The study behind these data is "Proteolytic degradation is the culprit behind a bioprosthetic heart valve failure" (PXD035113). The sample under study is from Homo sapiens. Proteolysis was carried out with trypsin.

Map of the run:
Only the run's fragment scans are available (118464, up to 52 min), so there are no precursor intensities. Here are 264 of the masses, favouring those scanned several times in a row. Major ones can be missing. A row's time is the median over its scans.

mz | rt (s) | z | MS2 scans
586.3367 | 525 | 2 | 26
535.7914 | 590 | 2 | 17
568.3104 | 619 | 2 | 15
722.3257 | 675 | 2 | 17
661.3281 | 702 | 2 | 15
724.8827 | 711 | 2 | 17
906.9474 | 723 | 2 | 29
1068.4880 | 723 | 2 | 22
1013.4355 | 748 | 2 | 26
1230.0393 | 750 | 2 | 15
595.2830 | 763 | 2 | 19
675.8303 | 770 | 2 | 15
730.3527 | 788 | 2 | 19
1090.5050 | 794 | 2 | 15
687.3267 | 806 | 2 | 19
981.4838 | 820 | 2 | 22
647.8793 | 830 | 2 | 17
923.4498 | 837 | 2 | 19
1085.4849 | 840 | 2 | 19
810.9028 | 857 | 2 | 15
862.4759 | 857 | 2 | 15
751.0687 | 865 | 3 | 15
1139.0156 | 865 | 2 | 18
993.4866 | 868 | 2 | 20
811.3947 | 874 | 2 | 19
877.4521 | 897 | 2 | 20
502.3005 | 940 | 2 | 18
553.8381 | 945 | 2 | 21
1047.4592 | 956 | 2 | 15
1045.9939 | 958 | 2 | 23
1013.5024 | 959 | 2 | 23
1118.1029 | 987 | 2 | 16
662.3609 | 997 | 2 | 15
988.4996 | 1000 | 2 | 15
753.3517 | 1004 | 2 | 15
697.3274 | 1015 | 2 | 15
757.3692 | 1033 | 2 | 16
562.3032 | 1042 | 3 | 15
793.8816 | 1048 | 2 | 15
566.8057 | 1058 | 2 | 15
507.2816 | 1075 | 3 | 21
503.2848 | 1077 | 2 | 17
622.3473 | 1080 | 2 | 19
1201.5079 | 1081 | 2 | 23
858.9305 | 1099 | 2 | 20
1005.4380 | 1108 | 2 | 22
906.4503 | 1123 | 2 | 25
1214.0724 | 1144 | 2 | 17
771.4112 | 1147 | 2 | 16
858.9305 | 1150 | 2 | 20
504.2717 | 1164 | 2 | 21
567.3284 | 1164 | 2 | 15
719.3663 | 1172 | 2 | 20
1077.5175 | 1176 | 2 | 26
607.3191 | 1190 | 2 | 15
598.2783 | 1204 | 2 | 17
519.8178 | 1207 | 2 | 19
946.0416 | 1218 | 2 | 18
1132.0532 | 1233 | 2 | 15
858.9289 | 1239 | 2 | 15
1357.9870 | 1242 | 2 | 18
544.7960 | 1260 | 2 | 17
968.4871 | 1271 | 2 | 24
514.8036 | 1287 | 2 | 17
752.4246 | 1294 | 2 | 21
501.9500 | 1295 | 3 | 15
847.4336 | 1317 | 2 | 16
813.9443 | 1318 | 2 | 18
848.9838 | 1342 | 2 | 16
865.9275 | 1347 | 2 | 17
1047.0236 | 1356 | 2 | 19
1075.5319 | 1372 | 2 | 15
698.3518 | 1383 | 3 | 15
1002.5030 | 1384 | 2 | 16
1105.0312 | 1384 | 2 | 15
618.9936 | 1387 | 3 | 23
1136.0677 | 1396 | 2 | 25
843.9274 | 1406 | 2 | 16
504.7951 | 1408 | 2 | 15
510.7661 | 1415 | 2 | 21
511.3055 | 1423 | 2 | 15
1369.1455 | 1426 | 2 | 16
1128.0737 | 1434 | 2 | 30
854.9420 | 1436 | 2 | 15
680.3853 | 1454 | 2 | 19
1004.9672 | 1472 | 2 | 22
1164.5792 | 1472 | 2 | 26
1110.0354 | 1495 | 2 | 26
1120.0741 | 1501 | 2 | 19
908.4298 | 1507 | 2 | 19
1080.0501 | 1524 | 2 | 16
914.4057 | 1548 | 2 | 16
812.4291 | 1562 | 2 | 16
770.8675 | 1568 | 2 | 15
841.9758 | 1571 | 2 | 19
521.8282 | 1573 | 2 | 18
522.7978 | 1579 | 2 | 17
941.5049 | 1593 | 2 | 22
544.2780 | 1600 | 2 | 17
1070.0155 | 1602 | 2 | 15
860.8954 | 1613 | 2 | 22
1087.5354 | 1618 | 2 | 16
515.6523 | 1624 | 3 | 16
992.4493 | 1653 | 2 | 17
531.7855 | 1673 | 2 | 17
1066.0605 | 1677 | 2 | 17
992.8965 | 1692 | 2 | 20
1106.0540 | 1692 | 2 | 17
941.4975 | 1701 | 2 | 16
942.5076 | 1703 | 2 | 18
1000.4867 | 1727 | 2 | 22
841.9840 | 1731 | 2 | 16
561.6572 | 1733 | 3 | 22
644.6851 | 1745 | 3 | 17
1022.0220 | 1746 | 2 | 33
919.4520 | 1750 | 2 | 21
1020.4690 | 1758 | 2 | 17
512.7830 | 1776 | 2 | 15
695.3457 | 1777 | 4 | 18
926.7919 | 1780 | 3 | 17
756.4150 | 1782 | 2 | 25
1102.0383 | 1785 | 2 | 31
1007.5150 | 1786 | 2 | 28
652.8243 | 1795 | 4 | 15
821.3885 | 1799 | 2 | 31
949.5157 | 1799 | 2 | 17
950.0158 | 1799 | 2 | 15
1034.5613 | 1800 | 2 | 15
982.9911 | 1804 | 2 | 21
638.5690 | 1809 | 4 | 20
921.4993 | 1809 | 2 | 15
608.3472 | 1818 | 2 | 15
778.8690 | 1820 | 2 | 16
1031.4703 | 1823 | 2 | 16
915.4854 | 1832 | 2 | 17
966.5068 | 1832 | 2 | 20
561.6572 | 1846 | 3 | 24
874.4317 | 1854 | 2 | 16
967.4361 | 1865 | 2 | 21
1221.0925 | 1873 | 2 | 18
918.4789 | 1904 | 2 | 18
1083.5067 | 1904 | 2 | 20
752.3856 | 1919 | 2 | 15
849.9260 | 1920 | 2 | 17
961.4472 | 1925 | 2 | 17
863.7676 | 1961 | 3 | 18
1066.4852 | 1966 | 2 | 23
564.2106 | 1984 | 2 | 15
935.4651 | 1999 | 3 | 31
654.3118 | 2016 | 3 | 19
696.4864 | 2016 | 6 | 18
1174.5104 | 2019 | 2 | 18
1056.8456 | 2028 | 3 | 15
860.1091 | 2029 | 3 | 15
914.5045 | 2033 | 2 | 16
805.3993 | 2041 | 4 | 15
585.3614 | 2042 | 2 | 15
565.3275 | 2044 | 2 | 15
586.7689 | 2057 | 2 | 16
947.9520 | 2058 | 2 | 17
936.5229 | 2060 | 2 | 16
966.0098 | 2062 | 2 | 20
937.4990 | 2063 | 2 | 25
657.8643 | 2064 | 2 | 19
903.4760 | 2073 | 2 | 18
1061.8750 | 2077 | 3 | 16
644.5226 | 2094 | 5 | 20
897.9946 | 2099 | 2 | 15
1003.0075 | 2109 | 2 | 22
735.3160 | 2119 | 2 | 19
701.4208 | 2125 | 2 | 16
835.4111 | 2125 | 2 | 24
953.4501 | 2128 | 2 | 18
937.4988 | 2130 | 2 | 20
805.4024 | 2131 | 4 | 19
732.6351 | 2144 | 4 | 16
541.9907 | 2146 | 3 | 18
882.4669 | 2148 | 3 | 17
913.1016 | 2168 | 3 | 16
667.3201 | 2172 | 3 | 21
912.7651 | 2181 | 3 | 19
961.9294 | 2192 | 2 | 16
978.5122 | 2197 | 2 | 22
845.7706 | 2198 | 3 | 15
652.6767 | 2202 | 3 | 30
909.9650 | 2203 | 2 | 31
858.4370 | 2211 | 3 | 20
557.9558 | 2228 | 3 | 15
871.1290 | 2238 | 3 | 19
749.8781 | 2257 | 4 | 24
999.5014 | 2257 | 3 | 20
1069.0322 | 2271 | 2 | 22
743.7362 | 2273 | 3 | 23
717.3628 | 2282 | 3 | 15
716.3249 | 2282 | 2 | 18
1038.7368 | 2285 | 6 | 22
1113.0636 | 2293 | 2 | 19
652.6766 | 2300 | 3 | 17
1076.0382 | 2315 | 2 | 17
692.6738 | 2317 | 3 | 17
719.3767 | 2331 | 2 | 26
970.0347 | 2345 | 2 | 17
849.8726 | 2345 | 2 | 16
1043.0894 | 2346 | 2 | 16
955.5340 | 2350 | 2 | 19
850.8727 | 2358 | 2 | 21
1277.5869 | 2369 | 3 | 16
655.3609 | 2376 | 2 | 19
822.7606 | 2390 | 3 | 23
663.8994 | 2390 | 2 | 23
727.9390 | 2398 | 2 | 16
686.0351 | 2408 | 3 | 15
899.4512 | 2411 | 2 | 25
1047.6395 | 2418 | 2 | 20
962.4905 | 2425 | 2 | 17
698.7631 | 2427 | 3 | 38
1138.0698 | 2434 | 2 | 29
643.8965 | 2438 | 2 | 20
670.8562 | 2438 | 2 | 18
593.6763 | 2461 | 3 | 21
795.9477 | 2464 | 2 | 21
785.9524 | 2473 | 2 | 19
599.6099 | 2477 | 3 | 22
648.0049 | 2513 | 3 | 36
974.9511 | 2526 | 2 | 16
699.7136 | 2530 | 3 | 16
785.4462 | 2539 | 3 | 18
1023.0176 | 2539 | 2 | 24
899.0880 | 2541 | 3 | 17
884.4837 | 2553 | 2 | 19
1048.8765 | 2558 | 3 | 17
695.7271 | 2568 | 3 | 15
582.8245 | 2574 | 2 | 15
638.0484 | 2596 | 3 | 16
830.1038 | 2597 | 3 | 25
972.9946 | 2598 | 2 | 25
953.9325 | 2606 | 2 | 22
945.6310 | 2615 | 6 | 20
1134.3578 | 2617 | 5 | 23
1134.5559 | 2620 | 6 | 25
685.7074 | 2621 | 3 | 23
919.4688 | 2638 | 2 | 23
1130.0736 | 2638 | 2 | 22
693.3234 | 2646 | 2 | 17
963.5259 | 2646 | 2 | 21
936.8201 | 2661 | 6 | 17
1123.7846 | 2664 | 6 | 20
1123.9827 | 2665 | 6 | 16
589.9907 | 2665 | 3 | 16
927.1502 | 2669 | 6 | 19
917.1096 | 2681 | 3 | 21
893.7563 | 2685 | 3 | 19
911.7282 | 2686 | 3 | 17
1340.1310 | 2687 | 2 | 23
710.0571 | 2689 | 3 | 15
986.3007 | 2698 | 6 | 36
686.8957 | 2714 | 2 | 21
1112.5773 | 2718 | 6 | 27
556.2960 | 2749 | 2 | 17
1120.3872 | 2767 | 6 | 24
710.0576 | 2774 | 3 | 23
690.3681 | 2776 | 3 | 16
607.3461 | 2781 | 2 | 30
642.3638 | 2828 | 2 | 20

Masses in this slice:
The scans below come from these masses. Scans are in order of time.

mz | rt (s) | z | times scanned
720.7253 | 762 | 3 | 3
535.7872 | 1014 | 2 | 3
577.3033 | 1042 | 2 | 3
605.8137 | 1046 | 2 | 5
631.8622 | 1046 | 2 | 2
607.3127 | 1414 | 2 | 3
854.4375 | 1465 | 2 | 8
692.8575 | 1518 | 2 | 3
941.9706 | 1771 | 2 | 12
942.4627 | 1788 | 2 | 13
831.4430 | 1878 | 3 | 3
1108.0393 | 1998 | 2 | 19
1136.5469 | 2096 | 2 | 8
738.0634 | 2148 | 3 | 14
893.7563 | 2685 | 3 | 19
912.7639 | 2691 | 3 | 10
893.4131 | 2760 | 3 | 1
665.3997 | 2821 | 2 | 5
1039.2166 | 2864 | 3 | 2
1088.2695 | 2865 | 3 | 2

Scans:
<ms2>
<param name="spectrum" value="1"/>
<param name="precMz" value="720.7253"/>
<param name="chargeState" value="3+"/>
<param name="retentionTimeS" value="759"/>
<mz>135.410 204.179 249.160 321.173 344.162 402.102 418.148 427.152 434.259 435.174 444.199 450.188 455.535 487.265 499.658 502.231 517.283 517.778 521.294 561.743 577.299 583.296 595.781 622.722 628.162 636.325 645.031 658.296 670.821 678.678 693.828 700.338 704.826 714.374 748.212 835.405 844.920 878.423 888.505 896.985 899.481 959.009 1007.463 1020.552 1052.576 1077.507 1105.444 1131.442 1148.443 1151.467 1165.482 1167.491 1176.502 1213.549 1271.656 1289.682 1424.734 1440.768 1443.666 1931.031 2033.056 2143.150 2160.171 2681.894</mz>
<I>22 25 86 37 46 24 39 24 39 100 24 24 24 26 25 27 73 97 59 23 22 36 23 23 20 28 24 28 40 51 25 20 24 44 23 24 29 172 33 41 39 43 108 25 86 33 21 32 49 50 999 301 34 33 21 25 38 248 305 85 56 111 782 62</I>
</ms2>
Peaks accounted for: 899.481 is y8; 1931.031 is y17; 888.505 is b8; 959.009 is b17^2+; 2160.171 is prec
Top hit: KTITTTEIMNKPEETAKPK
How sure: possible

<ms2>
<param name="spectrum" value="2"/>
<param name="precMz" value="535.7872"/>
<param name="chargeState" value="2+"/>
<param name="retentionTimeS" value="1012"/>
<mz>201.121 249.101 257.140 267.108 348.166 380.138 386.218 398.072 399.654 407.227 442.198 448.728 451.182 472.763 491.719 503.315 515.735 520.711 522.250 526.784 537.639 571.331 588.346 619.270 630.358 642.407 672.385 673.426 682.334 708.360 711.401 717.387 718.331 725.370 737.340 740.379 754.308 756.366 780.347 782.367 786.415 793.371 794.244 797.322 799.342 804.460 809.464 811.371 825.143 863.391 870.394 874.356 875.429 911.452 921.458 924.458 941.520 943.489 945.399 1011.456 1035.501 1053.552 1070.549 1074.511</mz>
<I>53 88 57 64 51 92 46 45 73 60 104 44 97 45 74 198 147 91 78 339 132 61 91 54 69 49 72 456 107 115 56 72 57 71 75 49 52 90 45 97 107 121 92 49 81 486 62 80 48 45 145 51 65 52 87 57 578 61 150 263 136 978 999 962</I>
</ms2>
Peaks accounted for: 503.315 is y5; 673.426 is y7; 804.460 is y8; 941.520 is y9; 267.108 is b2; 811.371 is b8; 924.458 is b9; 249.101 is b2-H2O; 380.138 is b3-H2O; 793.371 is b8-H2O; 526.784 is prec-H2O^2+
Top hit: EHMGLSVGIK
How sure: confident

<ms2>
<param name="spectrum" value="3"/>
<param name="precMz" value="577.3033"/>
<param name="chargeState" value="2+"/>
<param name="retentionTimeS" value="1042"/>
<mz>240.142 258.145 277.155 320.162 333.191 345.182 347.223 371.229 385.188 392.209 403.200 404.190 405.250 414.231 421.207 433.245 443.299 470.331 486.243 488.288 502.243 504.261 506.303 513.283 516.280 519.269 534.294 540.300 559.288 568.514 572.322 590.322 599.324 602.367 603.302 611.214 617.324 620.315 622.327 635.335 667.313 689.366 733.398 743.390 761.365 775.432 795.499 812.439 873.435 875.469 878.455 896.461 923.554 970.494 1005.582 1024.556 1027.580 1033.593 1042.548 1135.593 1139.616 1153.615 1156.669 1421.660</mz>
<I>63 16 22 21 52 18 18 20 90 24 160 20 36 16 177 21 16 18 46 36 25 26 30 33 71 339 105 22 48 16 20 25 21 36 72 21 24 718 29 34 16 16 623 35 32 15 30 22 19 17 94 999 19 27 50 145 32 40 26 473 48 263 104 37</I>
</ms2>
Peaks accounted for: 333.191 is y3; 519.269 is y4; 620.315 is y5; 733.398 is y6; 896.461 is y7; 1024.556 is y8; 258.145 is b2; 421.207 is b3; 534.294 is b4; 635.335 is b5; 502.243 is y4-NH3; 878.455 is y7-H2O; 403.200 is b3-H2O; 516.280 is b4-H2O; 617.324 is b5-H2O; 277.155 is int YL; 405.250 is int KYL
Top hit: EKYLTWASR
How sure: confident

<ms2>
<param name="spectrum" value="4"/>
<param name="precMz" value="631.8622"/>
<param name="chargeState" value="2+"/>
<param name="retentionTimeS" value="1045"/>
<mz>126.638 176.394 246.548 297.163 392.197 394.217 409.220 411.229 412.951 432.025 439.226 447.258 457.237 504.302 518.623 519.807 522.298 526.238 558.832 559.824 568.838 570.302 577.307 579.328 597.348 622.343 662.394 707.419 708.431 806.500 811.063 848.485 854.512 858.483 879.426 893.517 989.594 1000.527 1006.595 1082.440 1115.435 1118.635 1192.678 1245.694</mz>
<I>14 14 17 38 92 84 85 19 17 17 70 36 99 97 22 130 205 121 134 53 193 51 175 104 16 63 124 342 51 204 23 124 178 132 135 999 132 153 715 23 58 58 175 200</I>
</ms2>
Peaks accounted for: 409.220 is y3; 522.298 is y4; 707.419 is y5; 806.500 is y6; 893.517 is y7; 447.258 is y7^2+; 1006.595 is y8; 457.237 is b5; 854.512 is b8; 392.197 is y3-NH3; 989.594 is y8-NH3; 558.832 is y9-H2O^2+; 439.226 is b5-H2O; 1000.527 is b9-NH3
Top hit: AGQLSVK[Carbamidomethyl]LYAR
How sure: likely

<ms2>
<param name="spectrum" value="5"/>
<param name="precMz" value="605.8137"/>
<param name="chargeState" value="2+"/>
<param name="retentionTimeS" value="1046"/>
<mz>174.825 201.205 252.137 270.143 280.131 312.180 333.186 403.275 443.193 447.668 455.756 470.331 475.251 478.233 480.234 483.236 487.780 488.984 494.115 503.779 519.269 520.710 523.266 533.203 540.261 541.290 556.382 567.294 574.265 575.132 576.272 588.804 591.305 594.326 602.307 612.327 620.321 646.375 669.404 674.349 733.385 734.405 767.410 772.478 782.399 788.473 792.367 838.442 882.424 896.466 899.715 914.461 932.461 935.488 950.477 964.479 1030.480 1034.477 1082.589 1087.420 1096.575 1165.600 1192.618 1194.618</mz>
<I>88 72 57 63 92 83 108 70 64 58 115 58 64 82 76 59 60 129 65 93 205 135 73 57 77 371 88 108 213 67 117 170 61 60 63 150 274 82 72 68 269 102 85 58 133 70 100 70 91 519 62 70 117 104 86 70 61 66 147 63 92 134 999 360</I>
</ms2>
Relative to scan 3, this peptide measures about 57.02 Da heavier. Recurring here: that scan's y3, y4, y5, y6 and y7. Shifted by that mass: that scan's b3 to 478.233, b4 to 591.305.
Peaks accounted for: 333.186 is y3; 519.269 is y4; 620.321 is y5; 733.385 is y6; 896.466 is y7; 541.290 is y8^2+; 478.233 is b3; 591.305 is b4; 475.251 is b7^2+; 602.307 is y5-H2O; 674.349 is b5-H2O; 932.461 is b7-NH3
Top hit: EK[Carbamidomethyl]YLTWASR
How sure: likely
Other candidates: [Carbamidomethyl]-EKYLTWASR (unlikely)
Same sequence; the site is what is uncertain.

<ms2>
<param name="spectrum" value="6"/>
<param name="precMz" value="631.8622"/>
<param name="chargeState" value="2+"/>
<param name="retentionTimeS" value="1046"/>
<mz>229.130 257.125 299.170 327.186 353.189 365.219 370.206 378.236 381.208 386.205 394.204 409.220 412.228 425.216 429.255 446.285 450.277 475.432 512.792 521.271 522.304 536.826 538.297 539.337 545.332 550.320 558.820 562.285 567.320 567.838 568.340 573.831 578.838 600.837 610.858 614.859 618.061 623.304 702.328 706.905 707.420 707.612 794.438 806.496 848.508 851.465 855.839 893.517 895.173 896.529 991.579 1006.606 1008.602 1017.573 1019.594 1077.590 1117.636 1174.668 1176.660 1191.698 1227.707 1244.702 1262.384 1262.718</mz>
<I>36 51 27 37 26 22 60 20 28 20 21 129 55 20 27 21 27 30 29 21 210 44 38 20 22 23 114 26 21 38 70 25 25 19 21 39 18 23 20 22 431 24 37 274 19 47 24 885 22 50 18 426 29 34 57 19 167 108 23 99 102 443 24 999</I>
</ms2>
Peaks accounted for: 409.220 is y3; 522.304 is y4; 707.420 is y5; 806.496 is y6; 893.517 is y7; 1006.606 is y8; 567.838 is y9^2+; 257.125 is b3; 370.206 is b4; 1017.573 is b9; 1117.636 is y9-NH3; 1174.668 is y10-NH3; 538.297 is b6-H2O; 229.130 is a3; 1262.718 is prec; 299.170 is int GQL; 386.205 is int GQLS
Top hit: AGQLSVK[Carbamidomethyl]LYAR
How sure: probable

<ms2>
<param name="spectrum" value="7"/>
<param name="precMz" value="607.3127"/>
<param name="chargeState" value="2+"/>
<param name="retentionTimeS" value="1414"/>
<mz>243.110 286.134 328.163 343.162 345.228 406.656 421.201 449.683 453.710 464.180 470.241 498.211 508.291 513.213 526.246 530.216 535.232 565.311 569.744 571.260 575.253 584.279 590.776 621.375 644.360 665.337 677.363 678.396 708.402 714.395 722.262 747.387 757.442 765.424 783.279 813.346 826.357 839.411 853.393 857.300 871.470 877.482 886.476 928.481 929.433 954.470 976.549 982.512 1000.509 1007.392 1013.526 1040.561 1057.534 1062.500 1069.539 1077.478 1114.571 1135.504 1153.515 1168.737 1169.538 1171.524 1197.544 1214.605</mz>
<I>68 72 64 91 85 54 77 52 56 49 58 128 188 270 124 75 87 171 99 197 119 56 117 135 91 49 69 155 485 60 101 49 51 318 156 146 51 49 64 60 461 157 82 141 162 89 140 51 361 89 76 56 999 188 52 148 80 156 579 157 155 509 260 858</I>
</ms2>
Peaks accounted for: 345.228 is y3; 508.291 is y4; 621.375 is y5; 708.402 is y6; 871.470 is y7; 1000.509 is y8; 1057.534 is y9; 343.162 is b3; 982.512 is y8-H2O; 575.253 is b5-H2O
Top hit: [Carbamidomethyl]-VGEYSLYIGR
How sure: likely

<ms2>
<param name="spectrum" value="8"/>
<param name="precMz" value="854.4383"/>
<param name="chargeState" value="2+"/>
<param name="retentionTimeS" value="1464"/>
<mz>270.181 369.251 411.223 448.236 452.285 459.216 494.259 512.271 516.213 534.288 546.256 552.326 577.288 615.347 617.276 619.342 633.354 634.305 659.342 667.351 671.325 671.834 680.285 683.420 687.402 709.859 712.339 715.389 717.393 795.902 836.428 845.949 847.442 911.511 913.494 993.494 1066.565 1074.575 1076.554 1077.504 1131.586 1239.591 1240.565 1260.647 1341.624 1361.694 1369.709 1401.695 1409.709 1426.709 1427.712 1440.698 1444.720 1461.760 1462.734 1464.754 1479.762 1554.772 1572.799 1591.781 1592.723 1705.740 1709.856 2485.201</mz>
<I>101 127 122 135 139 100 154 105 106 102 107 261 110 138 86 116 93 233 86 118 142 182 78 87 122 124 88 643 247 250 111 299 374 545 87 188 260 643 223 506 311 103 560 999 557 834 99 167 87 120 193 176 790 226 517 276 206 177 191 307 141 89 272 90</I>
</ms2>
Peaks accounted for: 448.236 is y4; 577.288 is y5; 634.305 is y6; 993.494 is y9; 552.326 is b5; 715.389 is b6; 911.511 is b8; 1074.575 is b9; 1131.586 is b10; 1260.647 is b11; 1361.694 is b12; 1462.734 is b13; 795.902 is b14^2+; 617.276 is y6-NH3; 1444.720 is b13-H2O; 1572.799 is b14-H2O; 546.256 is int PVYGE
Top hit: RPALNYPVYGETTQV
How sure: confident

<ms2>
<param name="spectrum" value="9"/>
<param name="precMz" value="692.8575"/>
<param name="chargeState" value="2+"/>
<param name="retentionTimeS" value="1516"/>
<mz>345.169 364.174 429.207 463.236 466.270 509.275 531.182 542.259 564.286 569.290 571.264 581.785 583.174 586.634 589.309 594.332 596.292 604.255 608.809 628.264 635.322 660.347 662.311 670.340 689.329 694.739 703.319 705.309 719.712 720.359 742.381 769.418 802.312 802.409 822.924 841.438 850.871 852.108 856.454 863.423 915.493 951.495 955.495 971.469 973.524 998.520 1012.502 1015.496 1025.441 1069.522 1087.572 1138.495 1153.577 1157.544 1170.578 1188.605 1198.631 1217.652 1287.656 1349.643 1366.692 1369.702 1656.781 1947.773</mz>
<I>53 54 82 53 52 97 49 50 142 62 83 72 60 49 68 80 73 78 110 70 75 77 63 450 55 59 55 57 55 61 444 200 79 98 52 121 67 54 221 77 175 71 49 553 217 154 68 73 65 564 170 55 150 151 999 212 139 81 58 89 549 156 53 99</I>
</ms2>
Peaks accounted for: 466.270 is y4; 742.381 is y6; 841.438 is y7; 955.495 is y8; 1012.502 is y9; 1069.522 is y10; 1170.578 is y11
Top hit: TLTGGNVFEYGVK
How sure: confident

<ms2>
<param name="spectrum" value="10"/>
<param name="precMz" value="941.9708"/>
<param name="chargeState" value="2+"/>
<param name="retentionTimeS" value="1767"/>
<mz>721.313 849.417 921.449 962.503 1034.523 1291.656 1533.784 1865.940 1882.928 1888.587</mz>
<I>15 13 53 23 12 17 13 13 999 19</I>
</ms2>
Peaks accounted for: 921.449 is y8; 1034.523 is y9; 1291.656 is y11; 1533.784 is y13; 721.313 is b5; 849.417 is b6; 962.503 is b7; 1882.928 is prec
Top hit: WYEIEKIPTTFENGR
How sure: probable

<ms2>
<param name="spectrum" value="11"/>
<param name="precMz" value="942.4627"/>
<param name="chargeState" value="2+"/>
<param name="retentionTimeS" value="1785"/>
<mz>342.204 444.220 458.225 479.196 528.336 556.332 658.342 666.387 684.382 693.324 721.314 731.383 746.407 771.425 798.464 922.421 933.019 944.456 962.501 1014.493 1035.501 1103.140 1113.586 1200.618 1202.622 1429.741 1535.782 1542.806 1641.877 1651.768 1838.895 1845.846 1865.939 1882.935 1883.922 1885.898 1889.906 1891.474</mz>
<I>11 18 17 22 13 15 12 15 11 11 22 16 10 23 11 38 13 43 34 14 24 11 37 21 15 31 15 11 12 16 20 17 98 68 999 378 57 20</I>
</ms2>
Peaks accounted for: 922.421 is y8; 1035.501 is y9; 479.196 is b3; 721.314 is b5; 962.501 is b7; 693.324 is a5
Top hit: WYEIEKIPTTFEN[Deamidated]GR
How sure: unlikely

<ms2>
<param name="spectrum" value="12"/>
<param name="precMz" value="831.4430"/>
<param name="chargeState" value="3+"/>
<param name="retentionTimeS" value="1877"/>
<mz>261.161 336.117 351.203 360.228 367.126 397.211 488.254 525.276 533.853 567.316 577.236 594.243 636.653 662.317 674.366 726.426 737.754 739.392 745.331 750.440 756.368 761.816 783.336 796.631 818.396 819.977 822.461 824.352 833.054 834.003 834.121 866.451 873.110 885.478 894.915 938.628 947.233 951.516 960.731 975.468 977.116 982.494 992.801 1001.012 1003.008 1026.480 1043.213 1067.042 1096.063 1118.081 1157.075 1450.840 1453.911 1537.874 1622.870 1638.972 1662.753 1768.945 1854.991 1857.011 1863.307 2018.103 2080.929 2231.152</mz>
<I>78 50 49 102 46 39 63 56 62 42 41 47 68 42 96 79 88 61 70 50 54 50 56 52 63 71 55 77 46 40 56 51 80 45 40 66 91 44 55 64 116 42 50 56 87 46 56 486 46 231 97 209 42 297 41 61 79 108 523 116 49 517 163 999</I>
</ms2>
Peaks accounted for: 1450.840 is y13; 1537.874 is y14; 819.977 is y15^2+; 1854.991 is y17; 2018.103 is y18; 1067.042 is y19^2+; 261.161 is b2; 360.228 is b3; 894.915 is b16-H2O^2+; 1001.012 is b18-H2O^2+
Top hit: FIVDYSETSPQC[Carbamidomethyl]PKPGVILLTK
How sure: probable

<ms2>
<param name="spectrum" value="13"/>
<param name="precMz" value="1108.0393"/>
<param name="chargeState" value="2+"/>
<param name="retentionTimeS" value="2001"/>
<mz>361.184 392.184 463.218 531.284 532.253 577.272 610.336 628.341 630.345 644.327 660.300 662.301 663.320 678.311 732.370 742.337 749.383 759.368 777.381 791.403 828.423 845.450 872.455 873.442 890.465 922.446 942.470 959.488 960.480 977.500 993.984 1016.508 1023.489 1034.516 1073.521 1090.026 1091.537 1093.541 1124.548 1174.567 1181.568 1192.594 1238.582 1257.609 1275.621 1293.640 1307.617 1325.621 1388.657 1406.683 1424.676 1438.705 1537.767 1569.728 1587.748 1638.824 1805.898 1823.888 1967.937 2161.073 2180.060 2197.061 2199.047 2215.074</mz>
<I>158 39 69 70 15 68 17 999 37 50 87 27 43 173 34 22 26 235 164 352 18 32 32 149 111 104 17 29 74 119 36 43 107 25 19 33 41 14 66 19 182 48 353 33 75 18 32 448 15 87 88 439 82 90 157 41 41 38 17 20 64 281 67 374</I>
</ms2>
Peaks accounted for: 361.184 is y3; 531.284 is y5; 628.341 is y6; 791.403 is y7; 922.446 is y8; 1023.489 is y9; 1124.548 is y10; 1181.568 is y11; 1238.582 is y12; 1325.621 is y13; 663.320 is y13^2+; 1438.705 is y14; 1537.767 is y15; 1638.824 is y16; 1823.888 is y18; 993.984 is y19^2+; 392.184 is b3; 463.218 is b4; 577.272 is b5; 678.311 is b6; 777.381 is b7; 890.465 is b8; 977.500 is b9; 1034.516 is b10; 1091.537 is b11; 1192.594 is b12; 1293.640 is b13; 1424.676 is b14; 1587.748 is b15; 610.336 is y6-H2O; 1307.617 is y13-H2O; 1805.898 is y18-H2O; 660.300 is b6-H2O; 759.368 is b7-H2O; 872.455 is b8-H2O; 873.442 is b8-NH3; 959.488 is b9-H2O; 960.480 is b9-NH3; 1016.508 is b10-H2O; 1073.521 is b11-H2O; 1174.567 is b12-H2O; 1275.621 is b13-H2O; 1406.683 is b14-H2O; 1569.728 is b15-H2O; 749.383 is a7; 2215.074 is prec
Top hit: DLYANTVLSGGTTMYPGIADR
How sure: confident

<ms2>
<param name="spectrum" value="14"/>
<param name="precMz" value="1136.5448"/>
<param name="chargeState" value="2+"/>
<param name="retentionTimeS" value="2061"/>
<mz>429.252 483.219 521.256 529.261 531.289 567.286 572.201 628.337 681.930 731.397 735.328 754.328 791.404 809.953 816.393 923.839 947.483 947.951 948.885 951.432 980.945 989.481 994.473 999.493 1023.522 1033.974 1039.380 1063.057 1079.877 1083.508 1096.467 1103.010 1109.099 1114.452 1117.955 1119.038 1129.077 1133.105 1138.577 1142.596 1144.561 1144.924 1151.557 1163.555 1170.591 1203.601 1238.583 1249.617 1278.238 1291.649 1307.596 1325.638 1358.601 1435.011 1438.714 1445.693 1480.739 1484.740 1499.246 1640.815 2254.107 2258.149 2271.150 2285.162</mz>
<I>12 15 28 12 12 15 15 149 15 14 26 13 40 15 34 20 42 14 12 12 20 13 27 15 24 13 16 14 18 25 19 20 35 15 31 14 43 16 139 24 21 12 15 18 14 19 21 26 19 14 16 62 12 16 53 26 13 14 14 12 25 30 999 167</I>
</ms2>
Peaks accounted for: 531.289 is y5; 628.337 is y6; 791.404 is y7; 1238.583 is y12; 1325.638 is y13; 1438.714 is y14; 735.328 is b6; 947.483 is b8; 1249.617 is b12; 1163.555 is y11-H2O; 1307.596 is y13-H2O; 816.393 is b7-H2O
Top hit: [Carbamidomethyl]-DLYANTVLSGGTTMYPGIADR
How sure: unlikely

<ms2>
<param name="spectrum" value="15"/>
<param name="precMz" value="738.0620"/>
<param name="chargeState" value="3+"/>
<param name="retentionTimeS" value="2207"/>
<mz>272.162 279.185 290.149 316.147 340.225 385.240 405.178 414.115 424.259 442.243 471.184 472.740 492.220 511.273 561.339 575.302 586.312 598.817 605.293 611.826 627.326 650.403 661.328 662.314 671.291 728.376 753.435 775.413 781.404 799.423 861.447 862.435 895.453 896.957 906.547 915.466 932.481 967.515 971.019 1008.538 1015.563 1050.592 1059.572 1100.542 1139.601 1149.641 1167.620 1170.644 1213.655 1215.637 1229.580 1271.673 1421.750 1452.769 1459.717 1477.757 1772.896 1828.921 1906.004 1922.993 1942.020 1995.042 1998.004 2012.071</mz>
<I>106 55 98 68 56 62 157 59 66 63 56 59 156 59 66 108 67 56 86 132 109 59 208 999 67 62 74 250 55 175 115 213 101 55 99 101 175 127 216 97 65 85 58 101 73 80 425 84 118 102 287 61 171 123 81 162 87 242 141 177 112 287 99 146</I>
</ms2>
Peaks accounted for: 290.149 is y2; 661.328 is y6; 861.447 is y8; 932.481 is y9; 1213.655 is y12; 971.019 is y19^2+; 2012.071 is y20; 272.162 is b3; 385.240 is b4; 1167.620 is b12; 915.466 is y9-NH3; 598.817 is y12-NH3^2+; 1922.993 is y19-H2O; 1995.042 is y20-NH3; 424.259 is b5-H2O; 575.302 is b12-H2O^2+; 1906.004 is b20-NH3
Top hit: SLALGTFAHTPALASLGLSNN[Deamidated]R
How sure: likely
Other candidates: SLALGTFAHTPALASLGLSN[Deamidated]NR (unlikely)
Same sequence; the site is what is uncertain.

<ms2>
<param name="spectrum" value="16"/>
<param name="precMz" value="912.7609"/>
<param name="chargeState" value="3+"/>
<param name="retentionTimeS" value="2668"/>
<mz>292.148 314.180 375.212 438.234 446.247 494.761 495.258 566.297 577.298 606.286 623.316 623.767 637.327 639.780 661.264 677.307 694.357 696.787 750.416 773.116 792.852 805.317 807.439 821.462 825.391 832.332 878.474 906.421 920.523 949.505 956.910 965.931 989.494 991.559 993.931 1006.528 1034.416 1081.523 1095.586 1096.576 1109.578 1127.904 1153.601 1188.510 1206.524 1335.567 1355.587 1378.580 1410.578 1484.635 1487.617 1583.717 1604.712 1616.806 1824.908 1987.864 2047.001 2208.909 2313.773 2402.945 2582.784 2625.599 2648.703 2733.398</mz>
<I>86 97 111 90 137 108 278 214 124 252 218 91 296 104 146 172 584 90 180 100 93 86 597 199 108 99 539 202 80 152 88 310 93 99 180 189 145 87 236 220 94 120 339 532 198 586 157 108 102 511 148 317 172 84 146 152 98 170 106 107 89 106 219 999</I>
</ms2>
Peaks accounted for: no ion series assigned
Top hit: unassigned

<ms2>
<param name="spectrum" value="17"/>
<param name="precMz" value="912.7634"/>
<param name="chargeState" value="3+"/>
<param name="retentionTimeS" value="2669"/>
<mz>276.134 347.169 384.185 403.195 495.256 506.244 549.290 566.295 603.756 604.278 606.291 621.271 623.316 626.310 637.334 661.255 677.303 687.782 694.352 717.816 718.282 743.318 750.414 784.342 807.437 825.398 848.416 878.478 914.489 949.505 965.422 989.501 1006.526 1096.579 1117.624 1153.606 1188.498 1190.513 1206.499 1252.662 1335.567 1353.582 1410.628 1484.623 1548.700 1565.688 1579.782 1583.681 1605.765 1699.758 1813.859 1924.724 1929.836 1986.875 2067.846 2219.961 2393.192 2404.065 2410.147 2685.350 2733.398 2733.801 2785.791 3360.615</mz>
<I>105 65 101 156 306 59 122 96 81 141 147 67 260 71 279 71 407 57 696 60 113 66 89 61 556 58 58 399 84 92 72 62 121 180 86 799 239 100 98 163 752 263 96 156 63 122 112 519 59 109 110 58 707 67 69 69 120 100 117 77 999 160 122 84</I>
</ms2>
Peaks accounted for: no ion series assigned
Top hit: unassigned

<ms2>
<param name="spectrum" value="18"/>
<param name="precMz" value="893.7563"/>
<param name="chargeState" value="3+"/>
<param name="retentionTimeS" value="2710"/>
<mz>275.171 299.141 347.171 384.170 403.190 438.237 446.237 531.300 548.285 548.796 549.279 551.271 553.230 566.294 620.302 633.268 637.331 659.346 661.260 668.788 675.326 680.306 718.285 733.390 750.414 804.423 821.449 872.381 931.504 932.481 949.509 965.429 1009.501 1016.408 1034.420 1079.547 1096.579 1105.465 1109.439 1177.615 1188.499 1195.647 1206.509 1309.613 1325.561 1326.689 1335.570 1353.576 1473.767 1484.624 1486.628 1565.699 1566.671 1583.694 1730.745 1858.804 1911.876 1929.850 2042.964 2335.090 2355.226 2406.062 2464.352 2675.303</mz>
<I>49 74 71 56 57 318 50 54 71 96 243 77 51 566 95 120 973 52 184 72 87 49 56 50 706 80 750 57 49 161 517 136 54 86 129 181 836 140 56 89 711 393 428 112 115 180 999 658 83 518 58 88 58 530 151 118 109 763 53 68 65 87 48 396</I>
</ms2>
Peaks accounted for: 275.171 is y2; 438.237 is y3; 566.294 is y4; 637.331 is y5; 750.414 is y6; 821.449 is y7; 949.509 is y8; 1096.579 is y9; 548.796 is y9^2+; 1195.647 is y10; 1326.689 is y11; 1473.767 is y12; 661.260 is b6; 718.285 is b7; 1034.420 is b10; 1105.465 is b11; 1206.509 is b12; 1353.576 is b13; 1484.624 is b14; 1583.694 is b15; 1730.745 is b16; 1858.804 is b17; 1929.850 is b18; 2042.964 is b19; 548.285 is y4-H2O; 620.302 is y5-NH3; 733.390 is y6-NH3; 804.423 is y7-NH3; 932.481 is y8-NH3; 1079.547 is y9-NH3; 2335.090 is y22-H2O; 1016.408 is b10-H2O; 1188.499 is b12-H2O; 1335.570 is b13-H2O; 1565.699 is b15-H2O; 1566.671 is b15-NH3; 299.141 is a2; 633.268 is a6; 347.171 is int FQA; 446.237 is int VFQA
Top hit: YYGGGYGSTQATFMVFQALAQYQK
How sure: confident

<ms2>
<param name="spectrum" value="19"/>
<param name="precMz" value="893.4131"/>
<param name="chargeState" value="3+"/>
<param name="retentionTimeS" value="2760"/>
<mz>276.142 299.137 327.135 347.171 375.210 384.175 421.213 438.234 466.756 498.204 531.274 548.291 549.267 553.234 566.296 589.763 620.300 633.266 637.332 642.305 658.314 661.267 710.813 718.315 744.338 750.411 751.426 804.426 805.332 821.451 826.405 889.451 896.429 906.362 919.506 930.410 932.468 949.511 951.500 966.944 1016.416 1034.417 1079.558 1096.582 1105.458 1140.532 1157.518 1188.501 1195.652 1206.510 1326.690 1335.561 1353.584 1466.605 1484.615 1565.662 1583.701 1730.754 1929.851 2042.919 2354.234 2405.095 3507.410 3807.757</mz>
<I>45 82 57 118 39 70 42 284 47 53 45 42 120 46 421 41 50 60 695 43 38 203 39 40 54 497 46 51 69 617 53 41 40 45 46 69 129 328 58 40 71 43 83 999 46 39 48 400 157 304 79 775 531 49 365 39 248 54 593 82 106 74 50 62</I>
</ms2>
Peaks accounted for: no ion series assigned
Top hit: none found

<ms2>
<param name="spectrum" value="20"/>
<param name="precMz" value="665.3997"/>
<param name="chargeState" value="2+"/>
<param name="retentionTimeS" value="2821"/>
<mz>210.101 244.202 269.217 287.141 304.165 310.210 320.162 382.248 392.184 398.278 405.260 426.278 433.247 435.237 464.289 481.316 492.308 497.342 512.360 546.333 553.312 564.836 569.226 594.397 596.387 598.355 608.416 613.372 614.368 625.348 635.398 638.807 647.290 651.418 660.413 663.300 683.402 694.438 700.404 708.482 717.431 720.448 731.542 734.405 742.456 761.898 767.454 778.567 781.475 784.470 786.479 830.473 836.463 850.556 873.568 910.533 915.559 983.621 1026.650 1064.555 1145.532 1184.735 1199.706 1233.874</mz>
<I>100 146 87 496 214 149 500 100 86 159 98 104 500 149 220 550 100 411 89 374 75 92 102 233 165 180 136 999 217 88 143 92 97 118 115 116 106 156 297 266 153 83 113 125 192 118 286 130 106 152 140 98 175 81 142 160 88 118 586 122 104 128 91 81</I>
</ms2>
Peaks accounted for: 304.165 is y2; 613.372 is y5; 784.470 is y6; 320.162 is b3; 433.247 is b4; 546.333 is b5; 717.431 is b6; 464.289 is b8^2+; 1026.650 is b9; 767.454 is y6-NH3; 700.404 is b6-NH3; 910.533 is b8-NH3; 598.355 is b10-NH3^2+; 382.248 is int IK[Carbamyl]P; 398.278 is int IIK[Carbamyl]; 481.316 is int K[Carbamyl]PLV
Top hit: GYVIIK[Carbamyl]PLVWV
How sure: probable

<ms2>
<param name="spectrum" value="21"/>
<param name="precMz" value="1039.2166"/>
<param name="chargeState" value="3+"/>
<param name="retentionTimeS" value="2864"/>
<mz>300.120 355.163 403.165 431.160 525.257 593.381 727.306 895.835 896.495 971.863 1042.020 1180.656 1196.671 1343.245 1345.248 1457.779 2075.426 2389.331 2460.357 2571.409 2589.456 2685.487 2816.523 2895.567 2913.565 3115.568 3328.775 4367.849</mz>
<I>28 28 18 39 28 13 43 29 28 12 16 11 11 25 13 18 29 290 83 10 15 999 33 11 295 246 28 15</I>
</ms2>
Peaks accounted for: 2389.331 is y21; 2460.357 is y22; 2685.487 is y24; 1343.245 is y24^2+; 2816.523 is y25; 2913.565 is y26; 971.863 is y26^3+; 300.120 is b3; 431.160 is b4; 727.306 is b7; 896.495 is y16-NH3^2+; 2571.409 is y23-NH3; 2895.567 is y26-H2O; 403.165 is a4
Top hit: SDPMPQAPALWIETTAYALLHLLLHEGK
How sure: possible

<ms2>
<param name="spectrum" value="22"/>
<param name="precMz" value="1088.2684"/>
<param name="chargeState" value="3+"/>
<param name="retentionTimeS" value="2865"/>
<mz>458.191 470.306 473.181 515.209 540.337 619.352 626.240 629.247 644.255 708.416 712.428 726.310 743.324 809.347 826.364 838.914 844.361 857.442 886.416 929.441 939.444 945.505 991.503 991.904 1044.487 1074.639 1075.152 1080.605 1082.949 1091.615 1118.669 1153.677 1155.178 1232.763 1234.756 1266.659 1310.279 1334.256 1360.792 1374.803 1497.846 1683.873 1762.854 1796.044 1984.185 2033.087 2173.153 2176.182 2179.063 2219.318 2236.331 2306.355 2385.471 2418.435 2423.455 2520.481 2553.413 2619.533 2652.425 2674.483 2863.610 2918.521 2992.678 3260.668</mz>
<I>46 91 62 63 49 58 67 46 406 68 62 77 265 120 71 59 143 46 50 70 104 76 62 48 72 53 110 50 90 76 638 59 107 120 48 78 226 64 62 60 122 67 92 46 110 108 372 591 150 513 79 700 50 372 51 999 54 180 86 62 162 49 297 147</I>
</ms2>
Peaks accounted for: 470.306 is y4; 708.416 is y6; 1118.669 is y10; 1360.792 is y12; 1074.639 is y19^2+; 2219.318 is y20; 2306.355 is y21; 1153.677 is y21^2+; 2520.481 is y23; 2619.533 is y24; 1310.279 is y24^2+; 1374.803 is y25^2+; 2863.610 is y26; 2992.678 is y27; 515.209 is b5; 644.255 is b6; 743.324 is b7; 844.361 is b8; 1044.487 is b10; 626.240 is b6-H2O; 826.364 is b8-H2O; 939.444 is b9-H2O
Top hit: [Carbamidomethyl]-GGVEDEVTLSAYITIALLEIPLTVTHPVVR
How sure: unlikely
Other candidates: GGVE[Carbamidomethyl]DEVTLSAYITIALLEIPLTVTHPVVR (unlikely); GGVED[Carbamidomethyl]EVTLSAYITIALLEIPLTVTHPVVR (unlikely)
Same sequence; the site is what is uncertain.

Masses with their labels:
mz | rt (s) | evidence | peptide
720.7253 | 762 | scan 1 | KTITTTEIMNKPEETAKPK (uncertain)
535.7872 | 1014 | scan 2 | EHMGLSVGIK
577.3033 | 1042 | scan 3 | EKYLTWASR
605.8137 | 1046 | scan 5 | EK[Carbamidomethyl]YLTWASR (uncertain)
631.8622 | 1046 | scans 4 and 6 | AGQLSVK[Carbamidomethyl]LYAR
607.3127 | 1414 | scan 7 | [Carbamidomethyl]-VGEYSLYIGR (uncertain)
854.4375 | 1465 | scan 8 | RPALNYPVYGETTQV
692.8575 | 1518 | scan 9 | TLTGGNVFEYGVK
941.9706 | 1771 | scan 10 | WYEIEKIPTTFENGR
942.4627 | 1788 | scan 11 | WYEIEKIPTTFEN[Deamidated]GR (only a guess)
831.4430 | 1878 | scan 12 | FIVDYSETSPQC[Carbamidomethyl]PKPGVILLTK
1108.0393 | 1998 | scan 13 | DLYANTVLSGGTTMYPGIADR
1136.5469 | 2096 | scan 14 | [Carbamidomethyl]-DLYANTVLSGGTTMYPGIADR (only a guess)
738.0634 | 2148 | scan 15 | SLALGTFAHTPALASLGLSNN[Deamidated]R (site uncertain)
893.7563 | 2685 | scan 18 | YYGGGYGSTQATFMVFQALAQYQK
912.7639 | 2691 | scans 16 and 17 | not assigned
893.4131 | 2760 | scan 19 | not assigned
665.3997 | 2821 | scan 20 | GYVIIK[Carbamyl]PLVWV
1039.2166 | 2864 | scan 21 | SDPMPQAPALWIETTAYALLHLLLHEGK (uncertain)
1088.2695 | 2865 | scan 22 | [Carbamidomethyl]-GGVEDEVTLSAYITIALLEIPLTVTHPVVR (only a guess)